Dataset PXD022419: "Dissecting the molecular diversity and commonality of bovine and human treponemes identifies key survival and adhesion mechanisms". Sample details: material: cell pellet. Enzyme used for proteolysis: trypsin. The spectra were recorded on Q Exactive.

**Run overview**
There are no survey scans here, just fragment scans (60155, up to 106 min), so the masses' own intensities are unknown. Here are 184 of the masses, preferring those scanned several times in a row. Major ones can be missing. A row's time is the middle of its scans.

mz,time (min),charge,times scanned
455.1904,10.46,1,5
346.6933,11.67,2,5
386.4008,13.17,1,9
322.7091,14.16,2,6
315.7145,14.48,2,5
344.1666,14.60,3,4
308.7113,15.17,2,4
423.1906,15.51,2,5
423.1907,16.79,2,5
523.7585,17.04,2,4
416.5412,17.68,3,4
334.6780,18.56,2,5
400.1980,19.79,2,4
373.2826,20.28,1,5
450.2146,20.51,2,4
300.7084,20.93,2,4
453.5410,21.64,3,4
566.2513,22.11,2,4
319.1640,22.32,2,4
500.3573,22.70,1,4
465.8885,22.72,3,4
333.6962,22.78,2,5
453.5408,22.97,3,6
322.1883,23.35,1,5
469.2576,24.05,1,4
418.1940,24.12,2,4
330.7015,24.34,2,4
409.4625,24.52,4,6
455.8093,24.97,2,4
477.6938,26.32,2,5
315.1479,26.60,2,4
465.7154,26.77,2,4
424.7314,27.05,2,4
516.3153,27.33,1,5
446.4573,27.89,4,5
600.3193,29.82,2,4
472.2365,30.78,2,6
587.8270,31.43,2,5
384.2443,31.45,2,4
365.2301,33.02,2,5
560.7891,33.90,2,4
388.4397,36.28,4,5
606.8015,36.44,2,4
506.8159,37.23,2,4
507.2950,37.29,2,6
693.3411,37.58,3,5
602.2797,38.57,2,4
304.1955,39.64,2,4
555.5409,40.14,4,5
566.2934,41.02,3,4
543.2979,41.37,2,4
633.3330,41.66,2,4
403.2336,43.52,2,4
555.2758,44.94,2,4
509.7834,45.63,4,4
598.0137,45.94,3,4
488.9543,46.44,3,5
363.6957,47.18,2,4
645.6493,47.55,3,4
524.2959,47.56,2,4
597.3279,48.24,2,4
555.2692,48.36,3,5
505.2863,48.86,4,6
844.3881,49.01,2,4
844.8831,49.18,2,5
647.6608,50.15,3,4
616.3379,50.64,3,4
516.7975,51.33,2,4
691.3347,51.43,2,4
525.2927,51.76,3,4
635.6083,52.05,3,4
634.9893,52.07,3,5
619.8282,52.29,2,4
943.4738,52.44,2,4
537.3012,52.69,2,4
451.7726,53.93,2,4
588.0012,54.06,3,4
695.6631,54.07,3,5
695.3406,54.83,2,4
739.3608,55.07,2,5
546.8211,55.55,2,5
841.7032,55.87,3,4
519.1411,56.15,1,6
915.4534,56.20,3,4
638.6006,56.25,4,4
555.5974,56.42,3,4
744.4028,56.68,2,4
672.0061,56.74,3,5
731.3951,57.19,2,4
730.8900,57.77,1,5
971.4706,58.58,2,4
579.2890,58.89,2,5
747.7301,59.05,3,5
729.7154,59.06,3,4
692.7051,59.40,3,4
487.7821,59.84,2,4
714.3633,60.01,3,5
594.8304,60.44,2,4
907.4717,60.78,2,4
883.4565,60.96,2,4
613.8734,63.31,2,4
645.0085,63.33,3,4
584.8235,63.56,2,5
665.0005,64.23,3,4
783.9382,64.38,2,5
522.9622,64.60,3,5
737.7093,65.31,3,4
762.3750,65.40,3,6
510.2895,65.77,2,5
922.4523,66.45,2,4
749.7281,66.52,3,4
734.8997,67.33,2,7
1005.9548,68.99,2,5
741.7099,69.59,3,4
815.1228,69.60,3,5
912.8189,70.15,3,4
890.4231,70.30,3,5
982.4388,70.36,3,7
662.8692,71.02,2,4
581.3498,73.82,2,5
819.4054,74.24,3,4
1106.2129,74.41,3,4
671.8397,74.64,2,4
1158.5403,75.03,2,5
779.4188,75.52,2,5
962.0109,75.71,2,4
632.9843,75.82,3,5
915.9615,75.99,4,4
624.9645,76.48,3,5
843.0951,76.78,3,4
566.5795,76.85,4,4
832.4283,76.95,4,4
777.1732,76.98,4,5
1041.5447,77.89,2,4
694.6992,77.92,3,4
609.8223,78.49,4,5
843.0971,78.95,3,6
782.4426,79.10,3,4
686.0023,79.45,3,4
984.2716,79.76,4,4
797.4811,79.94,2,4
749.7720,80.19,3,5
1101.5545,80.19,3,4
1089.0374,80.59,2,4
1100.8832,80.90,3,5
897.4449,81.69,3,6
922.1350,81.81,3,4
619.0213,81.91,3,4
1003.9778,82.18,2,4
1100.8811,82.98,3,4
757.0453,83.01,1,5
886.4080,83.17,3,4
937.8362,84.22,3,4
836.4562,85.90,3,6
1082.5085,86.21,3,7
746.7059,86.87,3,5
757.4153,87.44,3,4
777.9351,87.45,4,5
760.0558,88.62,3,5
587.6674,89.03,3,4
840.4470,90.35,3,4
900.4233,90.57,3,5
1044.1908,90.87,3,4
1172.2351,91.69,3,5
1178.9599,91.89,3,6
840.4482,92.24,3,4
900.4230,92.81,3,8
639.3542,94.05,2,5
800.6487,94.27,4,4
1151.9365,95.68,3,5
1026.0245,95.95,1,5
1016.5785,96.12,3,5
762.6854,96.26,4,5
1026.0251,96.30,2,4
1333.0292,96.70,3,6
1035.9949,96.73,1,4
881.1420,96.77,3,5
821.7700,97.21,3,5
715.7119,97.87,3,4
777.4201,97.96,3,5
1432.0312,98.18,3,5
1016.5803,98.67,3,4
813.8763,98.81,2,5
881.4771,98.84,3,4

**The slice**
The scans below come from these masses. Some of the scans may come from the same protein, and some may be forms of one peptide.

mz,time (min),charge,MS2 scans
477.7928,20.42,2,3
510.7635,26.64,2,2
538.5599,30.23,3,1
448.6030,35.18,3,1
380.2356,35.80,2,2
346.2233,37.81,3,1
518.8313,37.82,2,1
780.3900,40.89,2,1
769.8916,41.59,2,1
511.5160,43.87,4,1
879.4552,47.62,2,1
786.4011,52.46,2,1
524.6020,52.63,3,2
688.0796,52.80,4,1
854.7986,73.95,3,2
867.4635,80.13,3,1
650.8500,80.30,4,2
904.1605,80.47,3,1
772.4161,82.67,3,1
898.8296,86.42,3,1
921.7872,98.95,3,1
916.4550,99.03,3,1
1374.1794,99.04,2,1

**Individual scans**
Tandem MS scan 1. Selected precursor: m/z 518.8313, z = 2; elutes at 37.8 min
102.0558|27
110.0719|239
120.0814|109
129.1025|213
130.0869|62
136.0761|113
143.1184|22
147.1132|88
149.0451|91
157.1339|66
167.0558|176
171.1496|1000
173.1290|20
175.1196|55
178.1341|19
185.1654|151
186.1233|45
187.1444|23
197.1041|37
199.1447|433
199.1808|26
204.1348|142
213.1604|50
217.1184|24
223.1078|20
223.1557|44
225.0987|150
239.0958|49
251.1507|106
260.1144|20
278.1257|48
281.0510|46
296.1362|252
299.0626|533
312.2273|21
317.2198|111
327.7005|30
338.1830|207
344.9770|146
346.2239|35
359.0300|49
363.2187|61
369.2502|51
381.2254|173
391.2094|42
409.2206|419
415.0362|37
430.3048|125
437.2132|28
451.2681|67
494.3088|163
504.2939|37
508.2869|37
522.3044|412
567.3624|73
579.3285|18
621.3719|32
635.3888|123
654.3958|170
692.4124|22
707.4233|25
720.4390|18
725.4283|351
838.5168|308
Annotated peaks:
- y1 +K, 147.1132
- y2 +G, 204.1348
- y3 +L, 317.2198
- y4 +L, 430.3048
- y5 +H, 567.3624
- y6 +S, 654.3958
- y6^2, 327.7005
- y7 +A, 725.4283
- y7^2, 363.2187
- y8 +I, 838.5168
- b2 +VV, 199.1447
- b3 +I, 312.2273
- b7, 720.4390
- y1-H2O, 129.1025
- y1-NH3, 130.0869
- y2-H2O, 186.1233
- y7-H2O, 707.4233
- a2, 171.1496
- internal-VI-CO, 185.1654
- internal-SH-CO, 197.1041
- internal-VI, 213.1604
- internal-HL-CO, 223.1557
- internal-SH, 225.0987
- internal-HL, 251.1507
- internal-ASH-H2O, 278.1257
- internal-ASH, 296.1362
- internal-SHL, 338.1830
- internal-IASH, 409.2206
- internal-SHLL, 451.2681
- imm H, 110.0719
Peptide call: VVIASHLLGK
Assignment confidence: very strong, 99%
Source protein: Cyclohex-1-ene-1-carbonyl-CoA dehydrogenase (FUT82_13575, A0A0B7GZ80, Treponema phagedenis)

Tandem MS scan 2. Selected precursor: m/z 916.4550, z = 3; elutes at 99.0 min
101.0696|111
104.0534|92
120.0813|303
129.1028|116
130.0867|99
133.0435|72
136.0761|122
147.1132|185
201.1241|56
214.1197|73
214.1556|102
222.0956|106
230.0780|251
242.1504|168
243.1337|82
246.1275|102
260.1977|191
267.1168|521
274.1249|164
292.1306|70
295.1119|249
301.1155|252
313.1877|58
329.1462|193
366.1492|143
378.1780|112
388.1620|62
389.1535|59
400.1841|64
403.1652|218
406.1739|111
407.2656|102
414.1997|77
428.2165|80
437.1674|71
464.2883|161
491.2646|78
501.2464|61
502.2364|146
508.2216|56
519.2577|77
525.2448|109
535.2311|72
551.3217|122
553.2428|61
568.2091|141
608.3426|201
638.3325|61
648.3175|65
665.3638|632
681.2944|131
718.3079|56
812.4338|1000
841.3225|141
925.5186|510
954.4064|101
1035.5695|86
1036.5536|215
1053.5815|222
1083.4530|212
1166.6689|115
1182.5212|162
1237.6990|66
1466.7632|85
Annotated peaks:
- y1 +K, 147.1132
- y2 +L, 260.1977
- y3 +F, 407.2656
- y4 +G, 464.2883
- y5 +S, 551.3217
- y6 +G, 608.3426
- y7 +G, 665.3638
- y8 +F, 812.4338
- y9 +I, 925.5186
- y10 +Q, 1053.5815
- y11 +L, 1166.6689
- y12 +A, 1237.6990
- y14 +ND, 1466.7632
- b2 +MY, 295.1119
- b3 +A, 366.1492
- b5 +SD, 568.2091
- b6 +I, 681.2944
- b7 +C[Carbamidomethyl], 841.3225
- b8 +L, 954.4064
- b9 +E, 1083.4530
- b10 +V, 1182.5212
- y1-H2O, 129.1028
- y1-NH3, 130.0867
- y10-H2O, 1035.5695
- y10-NH3, 1036.5536
- a2, 267.1168
- internal-VN, 214.1197
- internal-LQ-CO, 214.1556
- internal-ND, 230.0780
- internal-LQ, 242.1504
- internal-LE, 243.1337
- internal-IC[Carbamidomethyl]-CO, 246.1275
- internal-IC[Carbamidomethyl], 274.1249
- internal-SGF, 292.1306
- internal-NDA, 301.1155
- internal-VVN, 313.1877
- internal-VND, 329.1462
- internal-DIC[Carbamidomethyl], 389.1535
- internal-VNDA, 400.1841
- internal-C[Carbamidomethyl]LE, 403.1652
- internal-NDAL, 414.1997
- internal-VVND, 428.2165
- internal-YASD, 437.1674
- internal-DIC[Carbamidomethyl]L, 502.2364
- imm M, 104.0534
- imm F, 120.0813
- imm C(cam), 133.0435
- imm Y, 136.0761
Peptide call: MYASDIC[Carbamidomethyl]LEVVNDALQIFGGSGFLK
Assignment confidence: very strong, 99%
Source protein: Cyclohex-1-ene-1-carbonyl-CoA dehydrogenase (FUT82_13575, A0A0B7GZ80, Treponema phagedenis)

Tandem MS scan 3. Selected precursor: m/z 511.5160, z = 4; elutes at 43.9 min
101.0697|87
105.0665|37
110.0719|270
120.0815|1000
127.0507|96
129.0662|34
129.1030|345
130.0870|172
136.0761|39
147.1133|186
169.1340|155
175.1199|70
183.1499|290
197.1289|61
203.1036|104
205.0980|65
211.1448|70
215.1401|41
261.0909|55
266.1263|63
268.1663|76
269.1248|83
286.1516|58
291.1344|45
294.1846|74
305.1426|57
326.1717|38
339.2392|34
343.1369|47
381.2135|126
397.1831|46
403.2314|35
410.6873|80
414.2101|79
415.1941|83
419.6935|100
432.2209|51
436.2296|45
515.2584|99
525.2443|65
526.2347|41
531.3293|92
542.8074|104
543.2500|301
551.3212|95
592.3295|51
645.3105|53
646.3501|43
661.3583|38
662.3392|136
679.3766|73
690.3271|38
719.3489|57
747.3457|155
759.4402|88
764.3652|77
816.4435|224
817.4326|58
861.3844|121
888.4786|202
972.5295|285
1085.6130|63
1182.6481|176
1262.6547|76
Annotated peaks:
- y1 +K, 147.1133
- y2 +F, 294.1846
- y3 +S, 381.2135
- y5 +GI, 551.3212
- y6 +Q, 679.3766
- y7 +H, 816.4435
- y9 +GV, 972.5295
- y10 +I, 1085.6130
- b2 +ER, 286.1516
- b3 +E, 415.1941
- b4 +Q, 543.2500
- b5 +F, 690.3271
- b6 +G, 747.3457
- b7 +N, 861.3844
- y1-H2O, 129.1030
- y1-NH3, 130.0870
- y6-H2O, 661.3583
- b2-NH3, 269.1248
- b3-H2O, 397.1831
- b4-H2O, 525.2443
- b4-NH3, 526.2347
- a4, 515.2584
- a6, 719.3489
- internal-PI-CO, 183.1499
- internal-FG, 205.0980
- internal-PI, 211.1448
- internal-HQ, 266.1263
- internal-PIG, 268.1663
- internal-REQ, 414.2101
- internal-HQGI, 436.2296
- imm Q, 101.0697
- imm H, 110.0719
- imm F, 120.0815
Peptide call: EREQFGNPIGVHQGISFK
Assignment confidence: very strong, 99%
Source protein: Cyclohex-1-ene-1-carbonyl-CoA dehydrogenase (FUT82_13575, A0A0B7GZ80, Treponema phagedenis)

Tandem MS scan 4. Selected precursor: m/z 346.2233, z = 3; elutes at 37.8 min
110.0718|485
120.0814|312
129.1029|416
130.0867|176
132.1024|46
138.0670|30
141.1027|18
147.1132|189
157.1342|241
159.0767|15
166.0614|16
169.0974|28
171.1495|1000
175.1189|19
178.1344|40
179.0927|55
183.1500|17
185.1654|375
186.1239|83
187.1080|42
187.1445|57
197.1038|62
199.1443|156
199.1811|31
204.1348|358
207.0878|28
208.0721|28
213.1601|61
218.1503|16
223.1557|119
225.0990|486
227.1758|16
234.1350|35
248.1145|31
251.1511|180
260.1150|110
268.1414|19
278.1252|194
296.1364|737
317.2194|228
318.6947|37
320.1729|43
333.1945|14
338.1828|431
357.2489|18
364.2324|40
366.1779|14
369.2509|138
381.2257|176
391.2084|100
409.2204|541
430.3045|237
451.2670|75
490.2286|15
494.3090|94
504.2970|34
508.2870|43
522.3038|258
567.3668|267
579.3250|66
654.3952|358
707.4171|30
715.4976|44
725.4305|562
The same neutral mass as scan 1, in a different charge state and at about the same time. Shared peaks include scan 1's b2, y1, y2, y3, y4, y5, y6 and y7.
Annotated peaks:
- y1 +K, 147.1132
- y2 +G, 204.1348
- y3 +L, 317.2194
- y4 +L, 430.3045
- y5 +H, 567.3668
- y6 +S, 654.3952
- y7 +A, 725.4305
- b2 +VV, 199.1443
- y1-H2O, 129.1029
- y1-NH3, 130.0867
- y2-H2O, 186.1239
- y2-NH3, 187.1080
- y6-H2O^2, 318.6947
- y7-H2O, 707.4171
- a2, 171.1495
- internal-AS, 159.0767
- internal-VI-CO, 185.1654
- internal-SH-CO, 197.1038
- internal-LL-CO, 199.1811
- internal-SH-H2O, 207.0878
- internal-VI, 213.1601
- internal-HL-CO, 223.1557
- internal-SH, 225.0990
- internal-LL, 227.1758
- internal-HL, 251.1511
- internal-ASH-H2O, 278.1252
- internal-ASH, 296.1364
- internal-SHL-H2O, 320.1729
- internal-SHL, 338.1828
- internal-HLL, 364.2324
- internal-IASH, 409.2204
- internal-SHLL, 451.2670
- imm H, 110.0718
Peptide call: VVIASHLLGK
Assignment confidence: very strong, 99%
Source protein: Cyclohex-1-ene-1-carbonyl-CoA dehydrogenase (FUT82_13575, A0A0B7GZ80, Treponema phagedenis)

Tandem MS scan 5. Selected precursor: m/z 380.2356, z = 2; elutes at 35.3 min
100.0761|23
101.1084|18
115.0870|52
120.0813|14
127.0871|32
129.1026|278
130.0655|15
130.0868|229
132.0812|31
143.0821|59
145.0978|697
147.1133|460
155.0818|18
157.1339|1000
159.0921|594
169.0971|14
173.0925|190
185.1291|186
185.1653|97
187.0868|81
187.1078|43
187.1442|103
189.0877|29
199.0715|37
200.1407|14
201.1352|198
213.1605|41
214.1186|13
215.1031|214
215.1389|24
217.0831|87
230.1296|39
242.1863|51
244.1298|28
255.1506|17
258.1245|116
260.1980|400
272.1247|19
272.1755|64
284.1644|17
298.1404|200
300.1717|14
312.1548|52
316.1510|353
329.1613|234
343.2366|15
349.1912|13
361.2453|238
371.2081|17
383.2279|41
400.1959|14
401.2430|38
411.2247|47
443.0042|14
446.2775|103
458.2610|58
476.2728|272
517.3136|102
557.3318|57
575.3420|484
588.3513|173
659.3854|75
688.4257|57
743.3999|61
Annotated peaks:
- y1 +K, 147.1133
- y2 +L, 260.1980
- y3 +T, 361.2453
- y4 +D, 476.2728
- y5 +V, 575.3420
- y6 +L, 688.4257
- b2 +AL, 185.1291
- y1-H2O, 129.1026
- y1-NH3, 130.0868
- y2-H2O, 242.1863
- y3-H2O, 343.2366
- y4-H2O, 458.2610
- y4-NH3^2, 230.1296
- y5-H2O, 557.3318
- a2, 157.1339
- internal-LV-CO, 185.1653
- internal-VD-CO, 187.1078
- internal-TL-CO, 187.1442
- internal-DT-CO, 189.0877
- internal-DT-H2O, 199.0715
- internal-LV, 213.1605
- internal-VD, 215.1031
- internal-TL, 215.1389
- internal-DT, 217.0831
- internal-VDT-H2O, 298.1404
- internal-VDT, 316.1510
- imm K, 101.1084
Peptide call: ALVDTLK
Assignment confidence: weak, 50%
Not ruled out: AIVDTLK (weak, 50%)
The sequence fits with Ile and with Leu.
Source protein: Cyclohex-1-ene-1-carbonyl-CoA dehydrogenase (FUT82_13575, A0A0B7GZ80, Treponema phagedenis)
Apparently also in the isolation window: TAAAWLK (2+), giving b2 173.0925, b3 244.1298, y3 446.2775, y4 517.3136, y5 588.3513, y6 659.3854

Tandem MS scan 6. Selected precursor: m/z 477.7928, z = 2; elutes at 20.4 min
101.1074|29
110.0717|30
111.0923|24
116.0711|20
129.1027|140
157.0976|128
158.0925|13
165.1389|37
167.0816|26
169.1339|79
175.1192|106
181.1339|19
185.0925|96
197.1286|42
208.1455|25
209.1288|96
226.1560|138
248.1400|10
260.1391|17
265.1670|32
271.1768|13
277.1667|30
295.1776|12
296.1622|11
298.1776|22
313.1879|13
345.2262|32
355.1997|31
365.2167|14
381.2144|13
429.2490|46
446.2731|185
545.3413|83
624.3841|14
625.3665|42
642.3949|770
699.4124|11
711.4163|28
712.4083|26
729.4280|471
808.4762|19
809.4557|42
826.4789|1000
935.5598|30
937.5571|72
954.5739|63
Annotated peaks:
- y1 +R, 175.1192
- y3 +GI, 345.2262
- y4 +T, 446.2731
- y5 +V, 545.3413
- y6 +P, 642.3949
- y7 +S, 729.4280
- y7^2, 365.2167
- y8 +P, 826.4789
- b2 +KP, 226.1560
- b3 +S, 313.1879
- y1-NH3, 158.0925
- y2-NH3, 271.1768
- y4-NH3, 429.2490
- y6-H2O, 624.3841
- y6-NH3, 625.3665
- y7-H2O, 711.4163
- y8-H2O, 808.4762
- y8-NH3, 809.4557
- b2-H2O, 208.1455
- b2-NH3, 209.1288
- b3-H2O, 295.1776
- b3-NH3, 296.1622
- a1, 101.1074
- precursor, 954.5739
- internal-PS-CO, 157.0976
- internal-PS-H2O, 167.0816
- internal-PV-CO, 169.1339
- internal-PS, 185.0925
- internal-PV, 197.1286
- internal-PVT, 298.1776
- internal-PVTG, 355.1997
- internal-PSPV, 381.2144
Peptide call: KPSPVTGIR
Assignment confidence: very strong, 99%
Source protein: Cyclohex-1-ene-1-carbonyl-CoA dehydrogenase (FUT82_13575, A0A0B7GZ80, Treponema phagedenis)

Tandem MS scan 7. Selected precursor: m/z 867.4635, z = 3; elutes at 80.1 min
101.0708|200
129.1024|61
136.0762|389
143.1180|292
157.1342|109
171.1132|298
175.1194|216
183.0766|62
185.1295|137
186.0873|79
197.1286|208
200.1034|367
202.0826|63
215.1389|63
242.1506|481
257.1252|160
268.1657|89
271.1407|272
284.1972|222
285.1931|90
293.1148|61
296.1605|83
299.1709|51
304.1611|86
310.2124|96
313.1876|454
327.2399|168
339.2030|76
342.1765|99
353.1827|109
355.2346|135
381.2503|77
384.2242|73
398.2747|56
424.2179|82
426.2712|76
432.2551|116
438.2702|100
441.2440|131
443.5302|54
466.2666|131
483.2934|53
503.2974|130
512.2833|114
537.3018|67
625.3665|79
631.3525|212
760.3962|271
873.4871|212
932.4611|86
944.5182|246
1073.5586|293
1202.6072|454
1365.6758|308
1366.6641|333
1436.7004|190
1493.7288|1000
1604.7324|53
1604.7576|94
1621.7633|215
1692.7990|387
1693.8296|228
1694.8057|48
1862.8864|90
Annotated peaks:
- y1 +R, 175.1194
- y2 +E, 304.1611
- y3 +K, 432.2551
- y4 +A, 503.2974
- y5 +Q, 631.3525
- y6 +E, 760.3962
- y7 +L, 873.4871
- y8 +A, 944.5182
- y9 +E, 1073.5586
- y10 +E, 1202.6072
- y11 +Y, 1365.6758
- y12 +A, 1436.7004
- y13 +G, 1493.7288
- y14 +Q, 1621.7633
- y15 +A, 1692.7990
- b2 +IG, 171.1132
- b3 +I, 284.1972
- b4 +A, 355.2346
- b5 +A, 426.2712
- b7 +QA, 625.3665
- y14-NH3, 1604.7576
- b6-NH3, 537.3018
- a2, 143.1180
- a4, 327.2399
- a5, 398.2747
- internal-IA-CO, 157.1342
- internal-IA, 185.1295
- internal-QG, 186.0873
- internal-AQ, 200.1034
- internal-GIA, 242.1506
- internal-AQG, 257.1252
- internal-AAQ, 271.1407
- internal-YE, 293.1148
- internal-QAL, 313.1876
- internal-AAQA, 342.1765
- internal-IAAQ, 384.2242
- imm Q, 101.0708
- imm Y, 136.0762
Peptide call: IGIAAQALGIAQGAYEEALEQAKER
Assignment confidence: very strong, 99%
Source protein: Cyclohex-1-ene-1-carbonyl-CoA dehydrogenase (FUT82_13575, A0A0B7GZ80, Treponema phagedenis)

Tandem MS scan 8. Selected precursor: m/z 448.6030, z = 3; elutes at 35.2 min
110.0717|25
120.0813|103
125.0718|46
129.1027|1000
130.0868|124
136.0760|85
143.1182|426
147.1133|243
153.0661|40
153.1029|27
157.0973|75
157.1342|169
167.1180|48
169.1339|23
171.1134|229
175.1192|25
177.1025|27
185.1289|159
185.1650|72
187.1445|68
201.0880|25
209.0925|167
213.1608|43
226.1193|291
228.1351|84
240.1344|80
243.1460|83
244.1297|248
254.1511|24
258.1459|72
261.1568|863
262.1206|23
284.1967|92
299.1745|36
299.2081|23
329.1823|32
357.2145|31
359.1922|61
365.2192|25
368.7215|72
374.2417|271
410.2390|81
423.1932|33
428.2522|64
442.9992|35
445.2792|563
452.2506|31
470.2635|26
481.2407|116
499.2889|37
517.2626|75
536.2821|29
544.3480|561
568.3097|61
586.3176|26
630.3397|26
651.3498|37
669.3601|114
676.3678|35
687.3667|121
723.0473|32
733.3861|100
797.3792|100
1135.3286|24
Annotated peaks:
- y1 +K, 147.1133
- y2 +N, 261.1568
- y3 +I, 374.2417
- y4 +A, 445.2792
- y5 +V, 544.3480
- b2 +GI, 171.1134
- b3 +K, 299.2081
- b4 +E, 428.2522
- b5 +A, 499.2889
- b6 +S, 586.3176
- b7 +T, 687.3667
- y1-H2O, 129.1027
- y1-NH3, 130.0868
- y2-H2O, 243.1460
- y2-NH3, 244.1297
- y3-NH3, 357.2145
- b2-H2O, 153.1029
- b4-H2O, 410.2390
- b6-H2O, 568.3097
- b7-H2O, 669.3601
- a2, 143.1182
- internal-AI-CO, 157.1342
- internal-AI, 185.1289
- internal-IV-CO, 185.1650
- internal-EA, 201.0880
- internal-IV, 213.1608
- internal-IN, 228.1351
- internal-KE-H2O, 240.1344
- internal-KE, 258.1459
- internal-IVA, 284.1967
- internal-AIN, 299.1745
- internal-KEA, 329.1823
Peptide call: GIKEASTIVAINK
Assignment confidence: very strong, 99%
Source protein: Cyclohex-1-ene-1-carbonyl-CoA dehydrogenase (FUT82_13575, A0A0B7GZ80, Treponema phagedenis)

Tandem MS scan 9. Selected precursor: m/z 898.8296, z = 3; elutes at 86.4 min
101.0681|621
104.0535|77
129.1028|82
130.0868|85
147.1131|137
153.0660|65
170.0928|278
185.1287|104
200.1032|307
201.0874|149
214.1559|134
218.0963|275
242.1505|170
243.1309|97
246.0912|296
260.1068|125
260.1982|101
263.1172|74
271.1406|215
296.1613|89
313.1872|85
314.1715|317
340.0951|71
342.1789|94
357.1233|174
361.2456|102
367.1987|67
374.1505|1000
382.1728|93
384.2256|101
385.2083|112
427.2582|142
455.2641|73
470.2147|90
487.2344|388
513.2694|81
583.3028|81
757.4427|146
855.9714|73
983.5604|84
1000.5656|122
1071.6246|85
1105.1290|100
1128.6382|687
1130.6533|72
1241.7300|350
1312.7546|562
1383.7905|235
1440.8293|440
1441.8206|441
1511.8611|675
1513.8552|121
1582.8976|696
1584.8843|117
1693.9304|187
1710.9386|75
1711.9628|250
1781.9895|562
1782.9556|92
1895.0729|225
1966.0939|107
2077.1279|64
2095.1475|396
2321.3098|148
Annotated peaks:
- y1 +K, 147.1131
- y2 +L, 260.1982
- y3 +T, 361.2456
- y7, 757.4427
- y9 +SR, 1000.5656
- y10 +A, 1071.6246
- y11 +G, 1128.6382
- y12 +I, 1241.7300
- y13 +A, 1312.7546
- y14 +A, 1383.7905
- y15 +G, 1440.8293
- y16 +A, 1511.8611
- y17 +A, 1582.8976
- y18 +Q, 1710.9386
- y18^2, 855.9714
- y19 +A, 1781.9895
- y20 +L, 1895.0729
- y21 +A, 1966.0939
- y21^2, 983.5604
- y22 +E, 2095.1475
- y24 +LI, 2321.3098
- b2 +NM, 246.0912
- b3 +Q, 374.1505
- b4 +L, 487.2344
- y1-H2O, 129.1028
- y1-NH3, 130.0868
- y18-NH3, 1693.9304
- y22-H2O, 2077.1279
- b3-NH3, 357.1233
- b4-NH3, 470.2147
- a2, 218.0963
- internal-AL, 185.1287
- internal-AQ, 200.1032
- internal-EA, 201.0874
- internal-QL-CO, 214.1559
- internal-QL, 242.1505
- internal-MQ, 260.1068
- internal-AQA, 271.1406
- internal-IEA-H2O, 296.1613
- internal-LAQ, 313.1872
- internal-IEA, 314.1715
- internal-AQAA, 342.1789
- internal-ALAQ, 384.2256
- internal-EALA, 385.2083
- internal-LIEA, 427.2582
- imm M, 104.0535
- y15 M+1, 1441.8206
Peptide call: NMQLIEALAQAAGAAIGASRPVAETLK
Assignment confidence: very strong, 99%
Source protein: Cyclohex-1-ene-1-carbonyl-CoA dehydrogenase (FUT82_13575, A0A0B7GZ80, Treponema phagedenis)

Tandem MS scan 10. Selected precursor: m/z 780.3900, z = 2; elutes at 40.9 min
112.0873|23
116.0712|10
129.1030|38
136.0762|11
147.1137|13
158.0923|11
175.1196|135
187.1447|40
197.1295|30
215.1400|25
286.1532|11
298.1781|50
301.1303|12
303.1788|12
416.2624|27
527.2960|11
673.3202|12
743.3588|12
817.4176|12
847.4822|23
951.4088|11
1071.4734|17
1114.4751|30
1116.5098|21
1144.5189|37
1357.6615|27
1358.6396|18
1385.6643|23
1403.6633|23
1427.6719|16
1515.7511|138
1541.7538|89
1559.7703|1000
Annotated peaks:
- y1 +R, 175.1196
- y2 +Q, 303.1788
- y3 +I, 416.2624
- y7, 817.4176
- y11^2, 673.3202
- b2 +IT, 215.1400
- b6, 743.3588
- b10, 1144.5189
- b12 +IQ, 1385.6643
- y1-NH3, 158.0923
- y2-NH3, 286.1532
- y4-H2O, 527.2960
- y8-NH3, 951.4088
- y9-NH3, 1114.4751
- b2-H2O, 197.1295
- b3-H2O, 298.1781
- a2, 187.1447
- a12, 1357.6615
- precursor, 1559.7703
- imm R-NH3, 112.0873
- imm Y, 136.0762
Peptide call: ITTIYEGTNEIQR, carrying a sodium ion in place of a proton (+21.982 Da) at an undetermined site
Assignment confidence: weak, 40%
Source protein: Cyclohex-1-ene-1-carbonyl-CoA dehydrogenase (FUT82_13575, A0A0B7GZ80, Treponema phagedenis), if the peptide is right

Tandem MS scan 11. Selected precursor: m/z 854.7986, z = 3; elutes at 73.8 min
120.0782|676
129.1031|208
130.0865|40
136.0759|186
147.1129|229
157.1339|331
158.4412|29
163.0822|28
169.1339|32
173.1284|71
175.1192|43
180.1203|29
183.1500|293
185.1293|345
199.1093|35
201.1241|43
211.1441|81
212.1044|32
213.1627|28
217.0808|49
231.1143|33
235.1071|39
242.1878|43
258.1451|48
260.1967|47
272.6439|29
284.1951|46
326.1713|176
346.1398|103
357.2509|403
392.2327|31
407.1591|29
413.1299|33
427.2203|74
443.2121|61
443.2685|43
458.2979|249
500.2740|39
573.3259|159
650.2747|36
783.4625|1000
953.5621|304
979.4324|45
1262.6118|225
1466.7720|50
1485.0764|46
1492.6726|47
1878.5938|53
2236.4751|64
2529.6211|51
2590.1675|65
Annotated peaks:
- y1 +K, 147.1129
- y2 +I, 260.1967
- y3 +P, 357.2509
- y4 +T, 458.2979
- y5 +D, 573.3259
- y7 +PI, 783.4625
- y7^2, 392.2327
- y9 +GI, 953.5621
- b2 +AL, 185.1293
- b3 +V, 284.1951
- b5 +DT, 500.2740
- b12, 1262.6118
- y1-H2O, 129.1031
- y1-NH3, 130.0865
- y2-H2O, 242.1878
- a2, 157.1339
- internal-TV-CO, 173.1284
- internal-IP-CO, 183.1500
- internal-TP, 199.1093
- internal-TV, 201.1241
- internal-IP, 211.1441
- internal-DT, 217.0808
- internal-TVG, 258.1451
- internal-PID, 326.1713
- internal-ADGY, 407.1591
- internal-PIDT, 427.2203
- imm F, 120.0782
- imm Y, 136.0759
Peptide call: ALVDTLKADGYDFTVGIPIDTPIK
Assignment confidence: strong, 90%
Source protein: Cyclohex-1-ene-1-carbonyl-CoA dehydrogenase (FUT82_13575, A0A0B7GZ80, Treponema phagedenis)

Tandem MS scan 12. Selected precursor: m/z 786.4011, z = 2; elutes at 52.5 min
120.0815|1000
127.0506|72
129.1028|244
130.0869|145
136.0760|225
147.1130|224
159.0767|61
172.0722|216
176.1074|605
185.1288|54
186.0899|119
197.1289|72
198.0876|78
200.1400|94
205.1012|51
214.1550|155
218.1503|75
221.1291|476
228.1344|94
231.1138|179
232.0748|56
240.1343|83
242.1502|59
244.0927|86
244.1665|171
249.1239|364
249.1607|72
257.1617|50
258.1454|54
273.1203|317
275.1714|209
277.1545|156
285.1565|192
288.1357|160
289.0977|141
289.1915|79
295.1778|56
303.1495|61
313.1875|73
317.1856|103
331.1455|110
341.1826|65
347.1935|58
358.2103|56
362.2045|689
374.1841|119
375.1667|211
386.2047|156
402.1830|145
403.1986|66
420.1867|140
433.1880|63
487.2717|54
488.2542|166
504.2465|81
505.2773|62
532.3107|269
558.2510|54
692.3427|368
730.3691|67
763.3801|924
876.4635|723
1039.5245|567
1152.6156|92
Annotated peaks:
- y1 +K, 147.1130
- y2 +A, 218.1503
- y3 +G, 275.1714
- y4 +S, 362.2045
- y6 +GI, 532.3107
- y7 +C[Carbamidomethyl], 692.3427
- y8 +A, 763.3801
- y9 +I, 876.4635
- y10 +Y, 1039.5245
- y11 +L, 1152.6156
- b2 +FT, 249.1239
- b4 +GN, 420.1867
- y1-H2O, 129.1028
- y1-NH3, 130.0869
- y2-H2O, 200.1400
- y3-H2O, 257.1617
- y3-NH3, 258.1454
- b2-H2O, 231.1138
- b3-H2O, 288.1357
- b4-H2O, 402.1830
- a2, 221.1291
- internal-TG, 159.0767
- internal-GN, 172.0722
- internal-IA, 185.1288
- internal-NL, 228.1344
- internal-AC[Carbamidomethyl], 232.0748
- internal-LY-CO, 249.1607
- internal-TGN, 273.1203
- internal-LY, 277.1545
- internal-GNL, 285.1565
- internal-AC[Carbamidomethyl]G, 289.0977
- internal-C[Carbamidomethyl]GI, 331.1455
- internal-TGNL, 386.2047
- imm F, 120.0815
- imm Y, 136.0760
Peptide call: FTGNLYIAC[Carbamidomethyl]GISGAK
Assignment confidence: very strong, 99%
Source protein: Cyclohex-1-ene-1-carbonyl-CoA dehydrogenase (FUT82_13575, A0A0B7GZ80, Treponema phagedenis)

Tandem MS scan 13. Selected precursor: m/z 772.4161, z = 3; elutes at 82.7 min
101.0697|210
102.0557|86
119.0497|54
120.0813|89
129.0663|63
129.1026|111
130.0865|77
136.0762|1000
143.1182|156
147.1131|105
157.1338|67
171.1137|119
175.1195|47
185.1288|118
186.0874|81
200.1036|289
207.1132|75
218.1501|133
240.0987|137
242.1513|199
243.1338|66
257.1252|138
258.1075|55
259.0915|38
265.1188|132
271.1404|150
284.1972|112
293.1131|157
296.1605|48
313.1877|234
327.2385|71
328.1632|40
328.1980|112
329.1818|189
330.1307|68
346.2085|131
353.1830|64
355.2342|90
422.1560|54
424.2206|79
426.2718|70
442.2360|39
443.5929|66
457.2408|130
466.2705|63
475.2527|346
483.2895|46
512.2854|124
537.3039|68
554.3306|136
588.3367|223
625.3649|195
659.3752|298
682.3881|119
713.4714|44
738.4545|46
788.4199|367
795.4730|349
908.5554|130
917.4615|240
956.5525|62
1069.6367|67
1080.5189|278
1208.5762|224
Compared with scan 7, the neutral mass is about 285.14 Da lighter. The peaks in common include scan 7's b2, b3, b4, b5 and b7. Shifted by that mass: scan 7's y3 to 147.1131 (y1 here), y4 to 218.1501 (y2 here), y5 to 346.2085 (y3 here), y6 to 475.2527 (y4 here), y7 to 588.3367 (y5 here).
Annotated peaks:
- y1 +K, 147.1131
- y2 +A, 218.1501
- y3 +Q, 346.2085
- y4 +E, 475.2527
- y5 +L, 588.3367
- y6 +A, 659.3752
- y7 +E, 788.4199
- y8 +E, 917.4615
- y9 +Y, 1080.5189
- y11 +GA, 1208.5762
- b2 +IG, 171.1137
- b3 +I, 284.1972
- b4 +A, 355.2342
- b5 +A, 426.2718
- b6 +Q, 554.3306
- b7 +A, 625.3649
- b8 +L, 738.4545
- b9 +G, 795.4730
- b10 +I, 908.5554
- y1-H2O, 129.1026
- y1-NH3, 130.0865
- y3-H2O, 328.1980
- y3-NH3, 329.1818
- y4-H2O, 457.2408
- b6-NH3, 537.3039
- a2, 143.1182
- a4, 327.2385
- internal-GA, 129.0663
- internal-IA-CO, 157.1338
- internal-IA, 185.1288
- internal-QG, 186.0874
- internal-AQ, 200.1036
- internal-EQ-H2O, 240.0987
- internal-GIA, 242.1513
- internal-LE, 243.1338
- internal-AQG, 257.1252
- internal-EQ, 258.1075
- internal-EE, 259.0915
- internal-YE-CO, 265.1188
- internal-AAQ, 271.1404
- internal-YE, 293.1131
- internal-QAL, 313.1877
- internal-AQGA, 328.1632
- internal-EEA, 330.1307
- internal-YEE, 422.1560
- imm Q, 101.0697
- imm E, 102.0557
- imm Y, 136.0762
Peptide call: IGIAAQALGIAQGAYEEALEQAK
Assignment confidence: very strong, 99%
Source protein: Cyclohex-1-ene-1-carbonyl-CoA dehydrogenase (FUT82_13575, A0A0B7GZ80, Treponema phagedenis)

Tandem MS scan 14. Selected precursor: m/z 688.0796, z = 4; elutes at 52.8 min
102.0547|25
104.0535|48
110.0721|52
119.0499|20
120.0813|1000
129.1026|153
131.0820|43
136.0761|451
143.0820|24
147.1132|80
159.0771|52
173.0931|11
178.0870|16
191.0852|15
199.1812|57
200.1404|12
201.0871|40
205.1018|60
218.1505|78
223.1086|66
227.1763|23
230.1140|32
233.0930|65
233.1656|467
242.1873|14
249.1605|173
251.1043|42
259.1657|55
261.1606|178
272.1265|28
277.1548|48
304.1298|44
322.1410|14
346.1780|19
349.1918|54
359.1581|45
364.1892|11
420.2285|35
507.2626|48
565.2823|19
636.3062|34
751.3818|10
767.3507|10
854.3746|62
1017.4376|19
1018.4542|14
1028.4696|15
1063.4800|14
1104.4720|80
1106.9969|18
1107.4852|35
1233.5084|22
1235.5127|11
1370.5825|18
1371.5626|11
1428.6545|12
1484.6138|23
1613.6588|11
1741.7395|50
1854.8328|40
Annotated peaks:
- y1 +K, 147.1132
- y2 +A, 218.1505
- y3 +M, 349.1918
- y4 +A, 420.2285
- y5 +S, 507.2626
- y6 +E, 636.3062
- y7 +M, 767.3507
- y8 +S, 854.3746
- y9 +Y, 1017.4376
- y10 +S, 1104.4720
- y11 +E, 1233.5084
- y12 +H, 1370.5825
- y13 +N, 1484.6138
- y14 +E, 1613.6588
- y15 +K, 1741.7395
- y16 +L, 1854.8328
- y19^2 +AAE, 1063.4800
- y20^2 +S, 1106.9969
- b2 +FL, 261.1606
- y1-H2O, 129.1026
- y2-H2O, 200.1404
- a2, 233.1656
- internal-SA-CO, 131.0820
- internal-AA, 143.0820
- internal-SA, 159.0771
- internal-AE-CO, 173.0931
- internal-LI-CO, 199.1812
- internal-AE, 201.0871
- internal-YS-CO, 223.1086
- internal-LI, 227.1763
- internal-SAA, 230.1140
- internal-YS-H2O, 233.0930
- internal-LK, 242.1873
- internal-IY-CO, 249.1605
- internal-YS, 251.1043
- internal-AAE, 272.1265
- internal-IY, 277.1548
- internal-YSA-H2O, 304.1298
- internal-YSA, 322.1410
- internal-IYS-H2O, 346.1780
- internal-SAAE, 359.1581
- internal-IYS, 364.1892
- imm E, 102.0547
- imm M, 104.0535
- imm H, 110.0721
- imm F, 120.0813
- imm Y, 136.0761
Peptide call: FLIYSAAELKENHESYSMESAMAK
Assignment confidence: very strong, 99%
Source protein: Cyclohex-1-ene-1-carbonyl-CoA dehydrogenase (FUT82_13575, A0A0B7GZ80, Treponema phagedenis)

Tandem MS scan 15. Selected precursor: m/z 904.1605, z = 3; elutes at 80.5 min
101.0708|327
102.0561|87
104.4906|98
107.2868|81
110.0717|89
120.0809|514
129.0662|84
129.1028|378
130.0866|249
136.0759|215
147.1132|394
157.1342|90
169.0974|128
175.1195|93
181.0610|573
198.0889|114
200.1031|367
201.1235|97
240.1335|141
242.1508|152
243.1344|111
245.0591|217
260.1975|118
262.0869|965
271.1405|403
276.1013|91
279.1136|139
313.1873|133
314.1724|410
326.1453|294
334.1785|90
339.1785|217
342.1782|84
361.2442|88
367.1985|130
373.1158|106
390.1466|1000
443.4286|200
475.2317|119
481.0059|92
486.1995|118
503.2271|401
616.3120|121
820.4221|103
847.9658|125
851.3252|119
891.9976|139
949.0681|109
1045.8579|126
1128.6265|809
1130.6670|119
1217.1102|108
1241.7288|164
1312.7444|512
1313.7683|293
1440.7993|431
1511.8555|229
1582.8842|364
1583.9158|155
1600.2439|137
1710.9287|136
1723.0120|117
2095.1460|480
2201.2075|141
Against scan 9, the neutral mass is about 15.99 Da heavier. Shared peaks include scan 9's y11, y12, y13, y15, y16, y17, y18 and y22. Moved by the same mass: scan 9's b2 to 262.0869, b3 to 390.1466, b4 to 503.2271.
Annotated peaks:
- y1 +K, 147.1132
- y2 +L, 260.1975
- y3 +T, 361.2442
- y11, 1128.6265
- y12 +I, 1241.7288
- y13 +A, 1312.7444
- y15 +GA, 1440.7993
- y16 +A, 1511.8555
- y17 +A, 1582.8842
- y18 +Q, 1710.9287
- y22, 2095.1460
- b2 +NM[Oxidation], 262.0869
- b3 +Q, 390.1466
- b4 +L, 503.2271
- b5 +I, 616.3120
- y1-H2O, 129.1028
- y1-NH3, 130.0866
- b2-CH4SO, 198.0889
- b2-NH3, 245.0591
- b3-CH4SO, 326.1453
- b3-NH3, 373.1158
- b4-NH3, 486.1995
- b25-H2O^2, 1217.1102
- a4, 475.2317
- internal-AG, 129.0662
- internal-AQ, 200.1031
- internal-QL, 242.1508
- internal-IE, 243.1344
- internal-AQA, 271.1405
- internal-M[Oxidation]Q, 276.1013
- internal-LAQ, 313.1873
- internal-IEA, 314.1724
- internal-AQAA, 342.1782
- imm Q, 101.0708
- imm E, 102.0561
Peptide call: NM[Oxidation]QLIEALAQAAGAAIGASRPVAETLK
Assignment confidence: very strong, 99%
Source protein: Cyclohex-1-ene-1-carbonyl-CoA dehydrogenase (FUT82_13575, A0A0B7GZ80, Treponema phagedenis)

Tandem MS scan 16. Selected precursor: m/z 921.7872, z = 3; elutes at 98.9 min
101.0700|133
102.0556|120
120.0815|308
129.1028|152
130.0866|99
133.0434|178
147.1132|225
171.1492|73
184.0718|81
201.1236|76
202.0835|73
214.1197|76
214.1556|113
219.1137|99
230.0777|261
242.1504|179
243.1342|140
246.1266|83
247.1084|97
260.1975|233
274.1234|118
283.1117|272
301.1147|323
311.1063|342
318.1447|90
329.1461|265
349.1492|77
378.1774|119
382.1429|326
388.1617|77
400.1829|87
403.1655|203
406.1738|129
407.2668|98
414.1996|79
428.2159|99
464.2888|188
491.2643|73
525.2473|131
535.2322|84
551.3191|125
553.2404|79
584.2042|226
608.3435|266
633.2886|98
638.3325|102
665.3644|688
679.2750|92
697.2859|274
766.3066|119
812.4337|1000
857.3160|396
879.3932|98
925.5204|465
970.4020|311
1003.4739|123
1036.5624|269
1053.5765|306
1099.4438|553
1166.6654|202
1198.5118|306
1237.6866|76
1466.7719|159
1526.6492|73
Relative to scan 2, this peptide measures about 16.00 Da heavier. The peaks in common include scan 2's y6, y7, y8, y9, y10, y11, y12 and y14. Shifted by that mass: that scan's b2 to 311.1063, b3 to 382.1429, b5 to 584.2042, b6 to 697.2859, b7 to 857.3160.
Annotated peaks:
- y1 +K, 147.1132
- y2 +L, 260.1975
- y3 +F, 407.2668
- y4 +G, 464.2888
- y5 +S, 551.3191
- y6 +G, 608.3435
- y7 +G, 665.3644
- y8 +F, 812.4337
- y9 +I, 925.5204
- y10 +Q, 1053.5765
- y11 +L, 1166.6654
- y12 +A, 1237.6866
- y14 +ND, 1466.7719
- b2 +M[Oxidation]Y, 311.1063
- b3 +A, 382.1429
- b5 +SD, 584.2042
- b6 +I, 697.2859
- b7 +C[Carbamidomethyl], 857.3160
- b8 +L, 970.4020
- b9 +E, 1099.4438
- b10 +V, 1198.5118
- b13 +VND, 1526.6492
- y1-H2O, 129.1028
- y1-NH3, 130.0866
- y10-NH3, 1036.5624
- b2-CH4SO, 247.1084
- b3-CH4SO, 318.1447
- b6-CH4SO, 633.2886
- b6-H2O, 679.2750
- a2, 283.1117
- internal-GGS-H2O, 184.0718
- internal-GGS, 202.0835
- internal-VN, 214.1197
- internal-LQ-CO, 214.1556
- internal-ND, 230.0777
- internal-LQ, 242.1504
- internal-LE, 243.1342
- internal-IC[Carbamidomethyl]-CO, 246.1266
- internal-IC[Carbamidomethyl], 274.1234
- internal-NDA, 301.1147
- internal-VND, 329.1461
- internal-FGGS, 349.1492
- internal-VNDA, 400.1829
- internal-C[Carbamidomethyl]LE, 403.1655
- internal-NDAL, 414.1996
- internal-VVND, 428.2159
- imm Q, 101.0700
- imm E, 102.0556
- imm F, 120.0815
- imm C(cam), 133.0434
Peptide call: M[Oxidation]YASDIC[Carbamidomethyl]LEVVNDALQIFGGSGFLK
Assignment confidence: very strong, 99%
Source protein: Cyclohex-1-ene-1-carbonyl-CoA dehydrogenase (FUT82_13575, A0A0B7GZ80, Treponema phagedenis)

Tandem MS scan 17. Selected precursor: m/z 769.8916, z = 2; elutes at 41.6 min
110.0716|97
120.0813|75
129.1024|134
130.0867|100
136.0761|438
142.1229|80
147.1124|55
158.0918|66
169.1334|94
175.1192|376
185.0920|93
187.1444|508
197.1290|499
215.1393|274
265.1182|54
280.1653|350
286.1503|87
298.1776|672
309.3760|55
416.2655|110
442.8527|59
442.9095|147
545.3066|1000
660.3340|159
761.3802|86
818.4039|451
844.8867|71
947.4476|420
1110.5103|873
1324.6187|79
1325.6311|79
Annotated peaks:
- y1 +R, 175.1192
- y3 +IQ, 416.2655
- y4 +E, 545.3066
- y5 +N[Deamidated], 660.3340
- y6 +T, 761.3802
- y7 +G, 818.4039
- y8 +E, 947.4476
- y9 +Y, 1110.5103
- b2 +IT, 215.1393
- y1-NH3, 158.0918
- y2-NH3, 286.1503
- b2-H2O, 197.1290
- b3-H2O, 298.1776
- a2, 187.1444
- imm Y, 136.0761
Peptide call: ITTIYEGTN[Deamidated]EIQR
Assignment confidence: very strong, 99%
Source protein: Cyclohex-1-ene-1-carbonyl-CoA dehydrogenase (FUT82_13575, A0A0B7GZ80, Treponema phagedenis)

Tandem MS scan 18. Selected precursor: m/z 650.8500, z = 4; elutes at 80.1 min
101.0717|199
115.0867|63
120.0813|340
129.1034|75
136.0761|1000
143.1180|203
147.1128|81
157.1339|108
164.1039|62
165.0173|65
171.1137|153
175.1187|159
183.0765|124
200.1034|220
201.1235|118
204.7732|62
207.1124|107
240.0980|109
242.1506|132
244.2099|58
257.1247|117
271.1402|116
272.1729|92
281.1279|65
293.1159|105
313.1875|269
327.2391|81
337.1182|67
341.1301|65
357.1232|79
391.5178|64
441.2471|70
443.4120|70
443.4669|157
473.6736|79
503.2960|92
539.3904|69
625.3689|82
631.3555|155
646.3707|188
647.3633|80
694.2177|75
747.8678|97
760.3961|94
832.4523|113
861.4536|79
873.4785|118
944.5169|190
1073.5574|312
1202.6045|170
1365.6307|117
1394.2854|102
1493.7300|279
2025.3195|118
Same neutral mass as scan 7, in a different charge state and at about the same time. Recurring here: scan 7's y4, y5, y6, y7, y8, y9, y10 and y13.
Annotated peaks:
- y1 +R, 175.1187
- y4 +AKE, 503.2960
- y5 +Q, 631.3555
- y6 +E, 760.3961
- y7 +L, 873.4785
- y8 +A, 944.5169
- y9 +E, 1073.5574
- y10 +E, 1202.6045
- y13 +GAY, 1493.7300
- b2 +IG, 171.1137
- b7, 625.3689
- a2, 143.1180
- internal-AQ, 200.1034
- internal-GIA, 242.1506
- internal-AQG, 257.1247
- internal-AAQ, 271.1402
- internal-YE, 293.1159
- internal-QAL, 313.1875
- imm Q, 101.0717
- imm Y, 136.0761
Peptide call: IGIAAQALGIAQGAYEEALEQAKER
Assignment confidence: strong, 90%
Source protein: Cyclohex-1-ene-1-carbonyl-CoA dehydrogenase (FUT82_13575, A0A0B7GZ80, Treponema phagedenis)

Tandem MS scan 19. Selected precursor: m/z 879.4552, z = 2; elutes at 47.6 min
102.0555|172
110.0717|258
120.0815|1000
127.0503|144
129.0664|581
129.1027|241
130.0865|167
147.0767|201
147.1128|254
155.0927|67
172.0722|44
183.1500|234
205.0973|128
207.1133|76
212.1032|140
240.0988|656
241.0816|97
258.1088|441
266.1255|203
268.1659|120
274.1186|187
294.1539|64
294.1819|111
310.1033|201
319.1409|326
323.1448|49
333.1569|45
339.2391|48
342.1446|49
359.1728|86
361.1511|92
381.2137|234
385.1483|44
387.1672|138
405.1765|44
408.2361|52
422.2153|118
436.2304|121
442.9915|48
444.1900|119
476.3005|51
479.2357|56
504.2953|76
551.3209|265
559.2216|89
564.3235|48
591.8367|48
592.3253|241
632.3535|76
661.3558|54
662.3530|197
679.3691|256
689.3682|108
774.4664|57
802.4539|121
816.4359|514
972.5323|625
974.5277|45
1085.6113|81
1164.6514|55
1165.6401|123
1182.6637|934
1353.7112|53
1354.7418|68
Against scan 3, the neutral mass is about 285.14 Da lighter. Shared peaks include that scan's y1, y2, y3, y5, y7, y9 and y10. Moved by the same mass: that scan's b4 to 258.1088 (b2 here).
Annotated peaks:
- y1 +K, 147.1128
- y2 +F, 294.1819
- y3 +S, 381.2137
- y5 +GI, 551.3209
- y7 +HQ, 816.4359
- y9 +GV, 972.5323
- y10 +I, 1085.6113
- y11 +P, 1182.6637
- y11^2, 591.8367
- b2 +EQ, 258.1088
- b3 +F, 405.1765
- y1-H2O, 129.1027
- y1-NH3, 130.0865
- y6-NH3, 662.3530
- y11-H2O, 1164.6514
- y11-NH3, 1165.6401
- b2-H2O, 240.0988
- b2-NH3, 241.0816
- b3-H2O, 387.1672
- b4-H2O, 444.1900
- b5-NH3, 559.2216
- a1, 102.0555
- internal-GN, 172.0722
- internal-FG, 205.0973
- internal-NP, 212.1032
- internal-HQ, 266.1255
- internal-PIG, 268.1659
- internal-GVH, 294.1539
- internal-FGN, 319.1409
- internal-HQG, 323.1448
- internal-QFG, 333.1569
- internal-GVHQ, 422.2153
- internal-HQGI, 436.2304
- internal-PIGVH, 504.2953
- internal-PIGVHQ, 632.3535
- imm H, 110.0717
- imm F, 120.0815
Peptide call: EQFGNPIGVHQGISFK
Assignment confidence: very strong, 99%
Source protein: Cyclohex-1-ene-1-carbonyl-CoA dehydrogenase (FUT82_13575, A0A0B7GZ80, Treponema phagedenis)

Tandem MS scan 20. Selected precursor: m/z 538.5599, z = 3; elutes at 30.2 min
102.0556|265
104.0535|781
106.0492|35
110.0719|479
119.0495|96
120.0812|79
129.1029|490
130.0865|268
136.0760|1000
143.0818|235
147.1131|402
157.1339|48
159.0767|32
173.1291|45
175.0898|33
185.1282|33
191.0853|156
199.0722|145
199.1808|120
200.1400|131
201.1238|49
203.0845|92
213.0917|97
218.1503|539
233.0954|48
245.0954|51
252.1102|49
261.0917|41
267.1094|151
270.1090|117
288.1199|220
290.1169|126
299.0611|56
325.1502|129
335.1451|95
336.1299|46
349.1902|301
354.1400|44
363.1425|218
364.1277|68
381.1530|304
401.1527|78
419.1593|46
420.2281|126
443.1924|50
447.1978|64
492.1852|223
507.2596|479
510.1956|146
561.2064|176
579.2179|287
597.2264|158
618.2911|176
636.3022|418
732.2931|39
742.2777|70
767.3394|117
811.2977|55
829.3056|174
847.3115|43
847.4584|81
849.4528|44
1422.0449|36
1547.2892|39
Against scan 14, the neutral mass is about 1135.63 Da lighter. Shared peaks include that scan's y1, y2, y3, y4, y5, y6 and y7.
Annotated peaks:
- y1 +K, 147.1131
- y2 +A, 218.1503
- y3 +M, 349.1902
- y4 +A, 420.2281
- y5 +S, 507.2596
- y6 +E, 636.3022
- y7 +M, 767.3394
- b3 +ENH, 381.1530
- b4 +E, 510.1956
- b5 +S, 597.2264
- y1-H2O, 129.1029
- y1-NH3, 130.0865
- y2-H2O, 200.1400
- y2-NH3, 201.1238
- y6-H2O, 618.2911
- b3-H2O, 363.1425
- b3-NH3, 364.1277
- b4-H2O, 492.1852
- b5-H2O, 579.2179
- b6-H2O, 742.2777
- b7-H2O, 829.3056
- a1, 102.0556
- internal-SA, 159.0767
- internal-AM-CO, 175.0898
- internal-AM, 203.0845
- internal-ME-CO, 233.0954
- internal-NH, 252.1102
- internal-ME, 261.0917
- internal-HE, 267.1094
- internal-ESA-H2O, 270.1090
- internal-ESA, 288.1199
- internal-SAM, 290.1169
- internal-HES-H2O, 336.1299
- internal-HES, 354.1400
- internal-MESA, 419.1593
- imm M, 104.0535
- imm H, 110.0719
- imm Y, 136.0760
Peptide call: ENHESYSMESAMAK
Assignment confidence: very strong, 99%
Source protein: Cyclohex-1-ene-1-carbonyl-CoA dehydrogenase (FUT82_13575, A0A0B7GZ80, Treponema phagedenis)

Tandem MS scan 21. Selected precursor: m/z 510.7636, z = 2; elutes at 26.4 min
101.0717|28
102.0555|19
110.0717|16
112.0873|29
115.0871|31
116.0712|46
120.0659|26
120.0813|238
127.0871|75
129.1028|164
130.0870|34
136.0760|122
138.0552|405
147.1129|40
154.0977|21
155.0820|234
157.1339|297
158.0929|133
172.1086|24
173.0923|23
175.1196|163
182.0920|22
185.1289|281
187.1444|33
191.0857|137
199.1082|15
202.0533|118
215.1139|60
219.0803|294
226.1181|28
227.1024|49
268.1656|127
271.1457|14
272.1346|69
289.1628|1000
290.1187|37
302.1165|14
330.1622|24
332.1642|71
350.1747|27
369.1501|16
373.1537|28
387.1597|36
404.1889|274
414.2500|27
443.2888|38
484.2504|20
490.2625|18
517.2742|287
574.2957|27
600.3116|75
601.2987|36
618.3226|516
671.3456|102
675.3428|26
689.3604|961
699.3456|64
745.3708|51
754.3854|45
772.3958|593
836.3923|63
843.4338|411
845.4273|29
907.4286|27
Annotated peaks:
- y1 +R, 175.1196
- y3 +GG, 289.1628
- y4 +D, 404.1889
- y5 +L, 517.2742
- y6 +T, 618.3226
- y7 +A, 689.3604
- y8 +M[Oxidation], 836.3923
- y9 +A, 907.4286
- b2 +IA, 185.1289
- b3 +M[Oxidation], 332.1642
- y1-NH3, 158.0929
- y2-NH3, 215.1139
- y3-NH3, 272.1346
- y4-NH3, 387.1597
- y6-H2O, 600.3116
- y6-NH3, 601.2987
- y7-H2O, 671.3456
- y8-CH4SO, 772.3958
- y9-CH4SO, 843.4338
- b3-CH4SO, 268.1656
- a2, 157.1339
- internal-AT-H2O, 155.0820
- internal-AT, 173.0923
- internal-AM[Oxidation]-CO, 191.0857
- internal-AM[Oxidation], 219.0803
- internal-AM[Oxidation]A, 290.1187
- imm R-NH3, 112.0873
Peptide call: IAM[Oxidation]ATLDGGR
Assignment confidence: very strong, 99%
Source protein: Cyclohex-1-ene-1-carbonyl-CoA dehydrogenase (FUT82_13575, A0A0B7GZ80, Treponema phagedenis)

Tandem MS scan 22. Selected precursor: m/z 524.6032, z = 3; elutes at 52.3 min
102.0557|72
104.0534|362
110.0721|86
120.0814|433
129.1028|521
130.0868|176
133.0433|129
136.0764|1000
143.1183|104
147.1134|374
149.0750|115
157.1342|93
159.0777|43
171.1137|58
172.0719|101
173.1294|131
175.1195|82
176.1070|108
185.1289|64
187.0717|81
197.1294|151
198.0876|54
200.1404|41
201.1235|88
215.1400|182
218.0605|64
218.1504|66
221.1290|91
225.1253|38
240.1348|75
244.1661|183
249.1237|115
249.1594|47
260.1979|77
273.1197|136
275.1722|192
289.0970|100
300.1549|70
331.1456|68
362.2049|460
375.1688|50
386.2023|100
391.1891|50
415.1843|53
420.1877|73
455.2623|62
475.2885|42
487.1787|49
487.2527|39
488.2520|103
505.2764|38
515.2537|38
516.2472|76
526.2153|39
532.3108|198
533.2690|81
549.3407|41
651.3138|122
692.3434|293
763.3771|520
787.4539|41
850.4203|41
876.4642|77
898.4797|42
The same neutral mass as scan 12, in a different charge state and at about the same time. Recurring here: that scan's y1, y2, y3, y4, y6, y7, y8 and y9.
Annotated peaks:
- y1 +K, 147.1134
- y2 +A, 218.1504
- y3 +G, 275.1722
- y4 +S, 362.2049
- y5 +I, 475.2885
- y6 +G, 532.3108
- y7 +C[Carbamidomethyl], 692.3434
- y8 +A, 763.3771
- y9 +I, 876.4642
- b2 +FT, 249.1237
- b4 +GN, 420.1877
- b5 +L, 533.2690
- y1-H2O, 129.1028
- y1-NH3, 130.0868
- y2-H2O, 200.1404
- y2-NH3, 201.1235
- b5-NH3, 516.2472
- a2, 221.1290
- a5, 505.2764
- internal-GI-CO, 143.1183
- internal-IA-CO, 157.1342
- internal-TG, 159.0777
- internal-GI, 171.1137
- internal-GN, 172.0719
- internal-IA, 185.1289
- internal-C[Carbamidomethyl]G, 218.0605
- internal-TGN, 273.1197
- internal-AC[Carbamidomethyl]G, 289.0970
- internal-C[Carbamidomethyl]GI, 331.1456
- internal-TGNL, 386.2023
- imm F, 120.0814
- imm C(cam), 133.0433
- imm Y, 136.0764
Peptide call: FTGNLYIAC[Carbamidomethyl]GISGAK
Assignment confidence: very strong, 99%
Source protein: Cyclohex-1-ene-1-carbonyl-CoA dehydrogenase (FUT82_13575, A0A0B7GZ80, Treponema phagedenis)

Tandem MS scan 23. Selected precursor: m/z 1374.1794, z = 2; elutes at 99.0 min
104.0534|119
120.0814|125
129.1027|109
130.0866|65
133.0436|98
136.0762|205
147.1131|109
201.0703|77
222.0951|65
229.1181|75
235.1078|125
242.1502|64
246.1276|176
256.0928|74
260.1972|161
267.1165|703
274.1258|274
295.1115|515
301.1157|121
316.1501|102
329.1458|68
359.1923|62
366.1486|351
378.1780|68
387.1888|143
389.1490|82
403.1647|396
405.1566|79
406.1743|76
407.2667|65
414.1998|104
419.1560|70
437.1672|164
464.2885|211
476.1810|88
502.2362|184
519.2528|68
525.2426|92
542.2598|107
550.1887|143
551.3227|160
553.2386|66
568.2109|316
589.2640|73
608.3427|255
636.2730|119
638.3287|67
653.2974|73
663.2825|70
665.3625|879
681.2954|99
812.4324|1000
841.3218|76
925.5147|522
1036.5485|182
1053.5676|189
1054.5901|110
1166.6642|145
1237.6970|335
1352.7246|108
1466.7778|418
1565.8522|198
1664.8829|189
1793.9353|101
The same neutral mass as scan 2, in a different charge state and at about the same time. Shared peaks include that scan's y6, y7, y8, y9, y10, y11, y12 and y14.
Annotated peaks:
- y1 +K, 147.1131
- y2 +L, 260.1972
- y3 +F, 407.2667
- y4 +G, 464.2885
- y5 +S, 551.3227
- y6 +G, 608.3427
- y7 +G, 665.3625
- y8 +F, 812.4324
- y9 +I, 925.5147
- y10 +Q, 1053.5676
- y11 +L, 1166.6642
- y12 +A, 1237.6970
- y13 +D, 1352.7246
- y14 +N, 1466.7778
- y15 +V, 1565.8522
- y17 +EV, 1793.9353
- b2 +MY, 295.1115
- b3 +A, 366.1486
- b5 +SD, 568.2109
- b6 +I, 681.2954
- b7 +C[Carbamidomethyl], 841.3218
- y1-H2O, 129.1027
- y1-NH3, 130.0866
- y10-NH3, 1036.5485
- b6-H2O, 663.2825
- a2, 267.1165
- a6, 653.2974
- internal-DI, 229.1181
- internal-YA, 235.1078
- internal-LQ, 242.1502
- internal-NDA, 301.1157
- internal-SDI, 316.1501
- internal-VND, 329.1458
- internal-ASDI, 387.1888
- internal-DIC[Carbamidomethyl], 389.1490
- internal-C[Carbamidomethyl]LE, 403.1647
- internal-NDAL, 414.1998
- internal-YASD, 437.1672
- internal-SDIC[Carbamidomethyl], 476.1810
- internal-DIC[Carbamidomethyl]L, 502.2362
- imm M, 104.0534
- imm F, 120.0814
- imm C(cam), 133.0436
- imm Y, 136.0762
Peptide call: MYASDIC[Carbamidomethyl]LEVVNDALQIFGGSGFLK
Assignment confidence: very strong, 99%
Source protein: Cyclohex-1-ene-1-carbonyl-CoA dehydrogenase (FUT82_13575, A0A0B7GZ80, Treponema phagedenis)

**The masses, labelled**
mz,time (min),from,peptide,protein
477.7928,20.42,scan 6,KPSPVTGIR,Cyclohex-1-ene-1-carbonyl-CoA dehydrogenase (A0A0B7GZ80)
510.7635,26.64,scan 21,IAM[Oxidation]ATLDGGR,Cyclohex-1-ene-1-carbonyl-CoA dehydrogenase (A0A0B7GZ80)
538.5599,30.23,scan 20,ENHESYSMESAMAK,Cyclohex-1-ene-1-carbonyl-CoA dehydrogenase (A0A0B7GZ80)
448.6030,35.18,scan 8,GIKEASTIVAINK,Cyclohex-1-ene-1-carbonyl-CoA dehydrogenase (A0A0B7GZ80)
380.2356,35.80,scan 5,ALVDTLK (I or L uncertain),Cyclohex-1-ene-1-carbonyl-CoA dehydrogenase (A0A0B7GZ80)
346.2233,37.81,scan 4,VVIASHLLGK,Cyclohex-1-ene-1-carbonyl-CoA dehydrogenase (A0A0B7GZ80)
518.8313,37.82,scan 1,VVIASHLLGK,Cyclohex-1-ene-1-carbonyl-CoA dehydrogenase (A0A0B7GZ80)
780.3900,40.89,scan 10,ITTIYEGTNEIQR with a sodium ion in place of a proton (+21.982 Da); the site is not settled (only a guess),"Cyclohex-1-ene-1-carbonyl-CoA dehydrogenase (A0A0B7GZ80), if the peptide is right"
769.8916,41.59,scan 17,ITTIYEGTN[Deamidated]EIQR,Cyclohex-1-ene-1-carbonyl-CoA dehydrogenase (A0A0B7GZ80)
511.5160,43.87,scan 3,EREQFGNPIGVHQGISFK,Cyclohex-1-ene-1-carbonyl-CoA dehydrogenase (A0A0B7GZ80)
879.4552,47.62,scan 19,EQFGNPIGVHQGISFK,Cyclohex-1-ene-1-carbonyl-CoA dehydrogenase (A0A0B7GZ80)
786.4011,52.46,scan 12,FTGNLYIAC[Carbamidomethyl]GISGAK,Cyclohex-1-ene-1-carbonyl-CoA dehydrogenase (A0A0B7GZ80)
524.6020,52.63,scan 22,FTGNLYIAC[Carbamidomethyl]GISGAK,Cyclohex-1-ene-1-carbonyl-CoA dehydrogenase (A0A0B7GZ80)
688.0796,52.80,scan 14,FLIYSAAELKENHESYSMESAMAK,Cyclohex-1-ene-1-carbonyl-CoA dehydrogenase (A0A0B7GZ80)
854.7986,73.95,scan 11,ALVDTLKADGYDFTVGIPIDTPIK,Cyclohex-1-ene-1-carbonyl-CoA dehydrogenase (A0A0B7GZ80)
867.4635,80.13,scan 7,IGIAAQALGIAQGAYEEALEQAKER,Cyclohex-1-ene-1-carbonyl-CoA dehydrogenase (A0A0B7GZ80)
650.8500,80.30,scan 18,IGIAAQALGIAQGAYEEALEQAKER,Cyclohex-1-ene-1-carbonyl-CoA dehydrogenase (A0A0B7GZ80)
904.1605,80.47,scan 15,NM[Oxidation]QLIEALAQAAGAAIGASRPVAETLK,Cyclohex-1-ene-1-carbonyl-CoA dehydrogenase (A0A0B7GZ80)
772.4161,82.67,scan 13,IGIAAQALGIAQGAYEEALEQAK,Cyclohex-1-ene-1-carbonyl-CoA dehydrogenase (A0A0B7GZ80)
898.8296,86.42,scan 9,NMQLIEALAQAAGAAIGASRPVAETLK,Cyclohex-1-ene-1-carbonyl-CoA dehydrogenase (A0A0B7GZ80)
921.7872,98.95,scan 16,M[Oxidation]YASDIC[Carbamidomethyl]LEVVNDALQIFGGSGFLK,Cyclohex-1-ene-1-carbonyl-CoA dehydrogenase (A0A0B7GZ80)
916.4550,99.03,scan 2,MYASDIC[Carbamidomethyl]LEVVNDALQIFGGSGFLK,Cyclohex-1-ene-1-carbonyl-CoA dehydrogenase (A0A0B7GZ80)
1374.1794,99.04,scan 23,MYASDIC[Carbamidomethyl]LEVVNDALQIFGGSGFLK,Cyclohex-1-ene-1-carbonyl-CoA dehydrogenase (A0A0B7GZ80)

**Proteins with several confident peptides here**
- Scans 1, 2, 3, 4, 5, 6, 7, 8, 9, 11, 12, 13, 14, 15, 16, 17, 18, 19, 20, 21, 22 and 23: 16 peptides of Cyclohex-1-ene-1-carbonyl-CoA dehydrogenase (FUT82_13575, A0A0B7GZ80, Treponema phagedenis). These scans cover residues 234-284, 297-345, 358-380, 396-404, 420-443, 460-486, 501-515 and 520-532 of its 643 residues. Scan 10 may belong here too.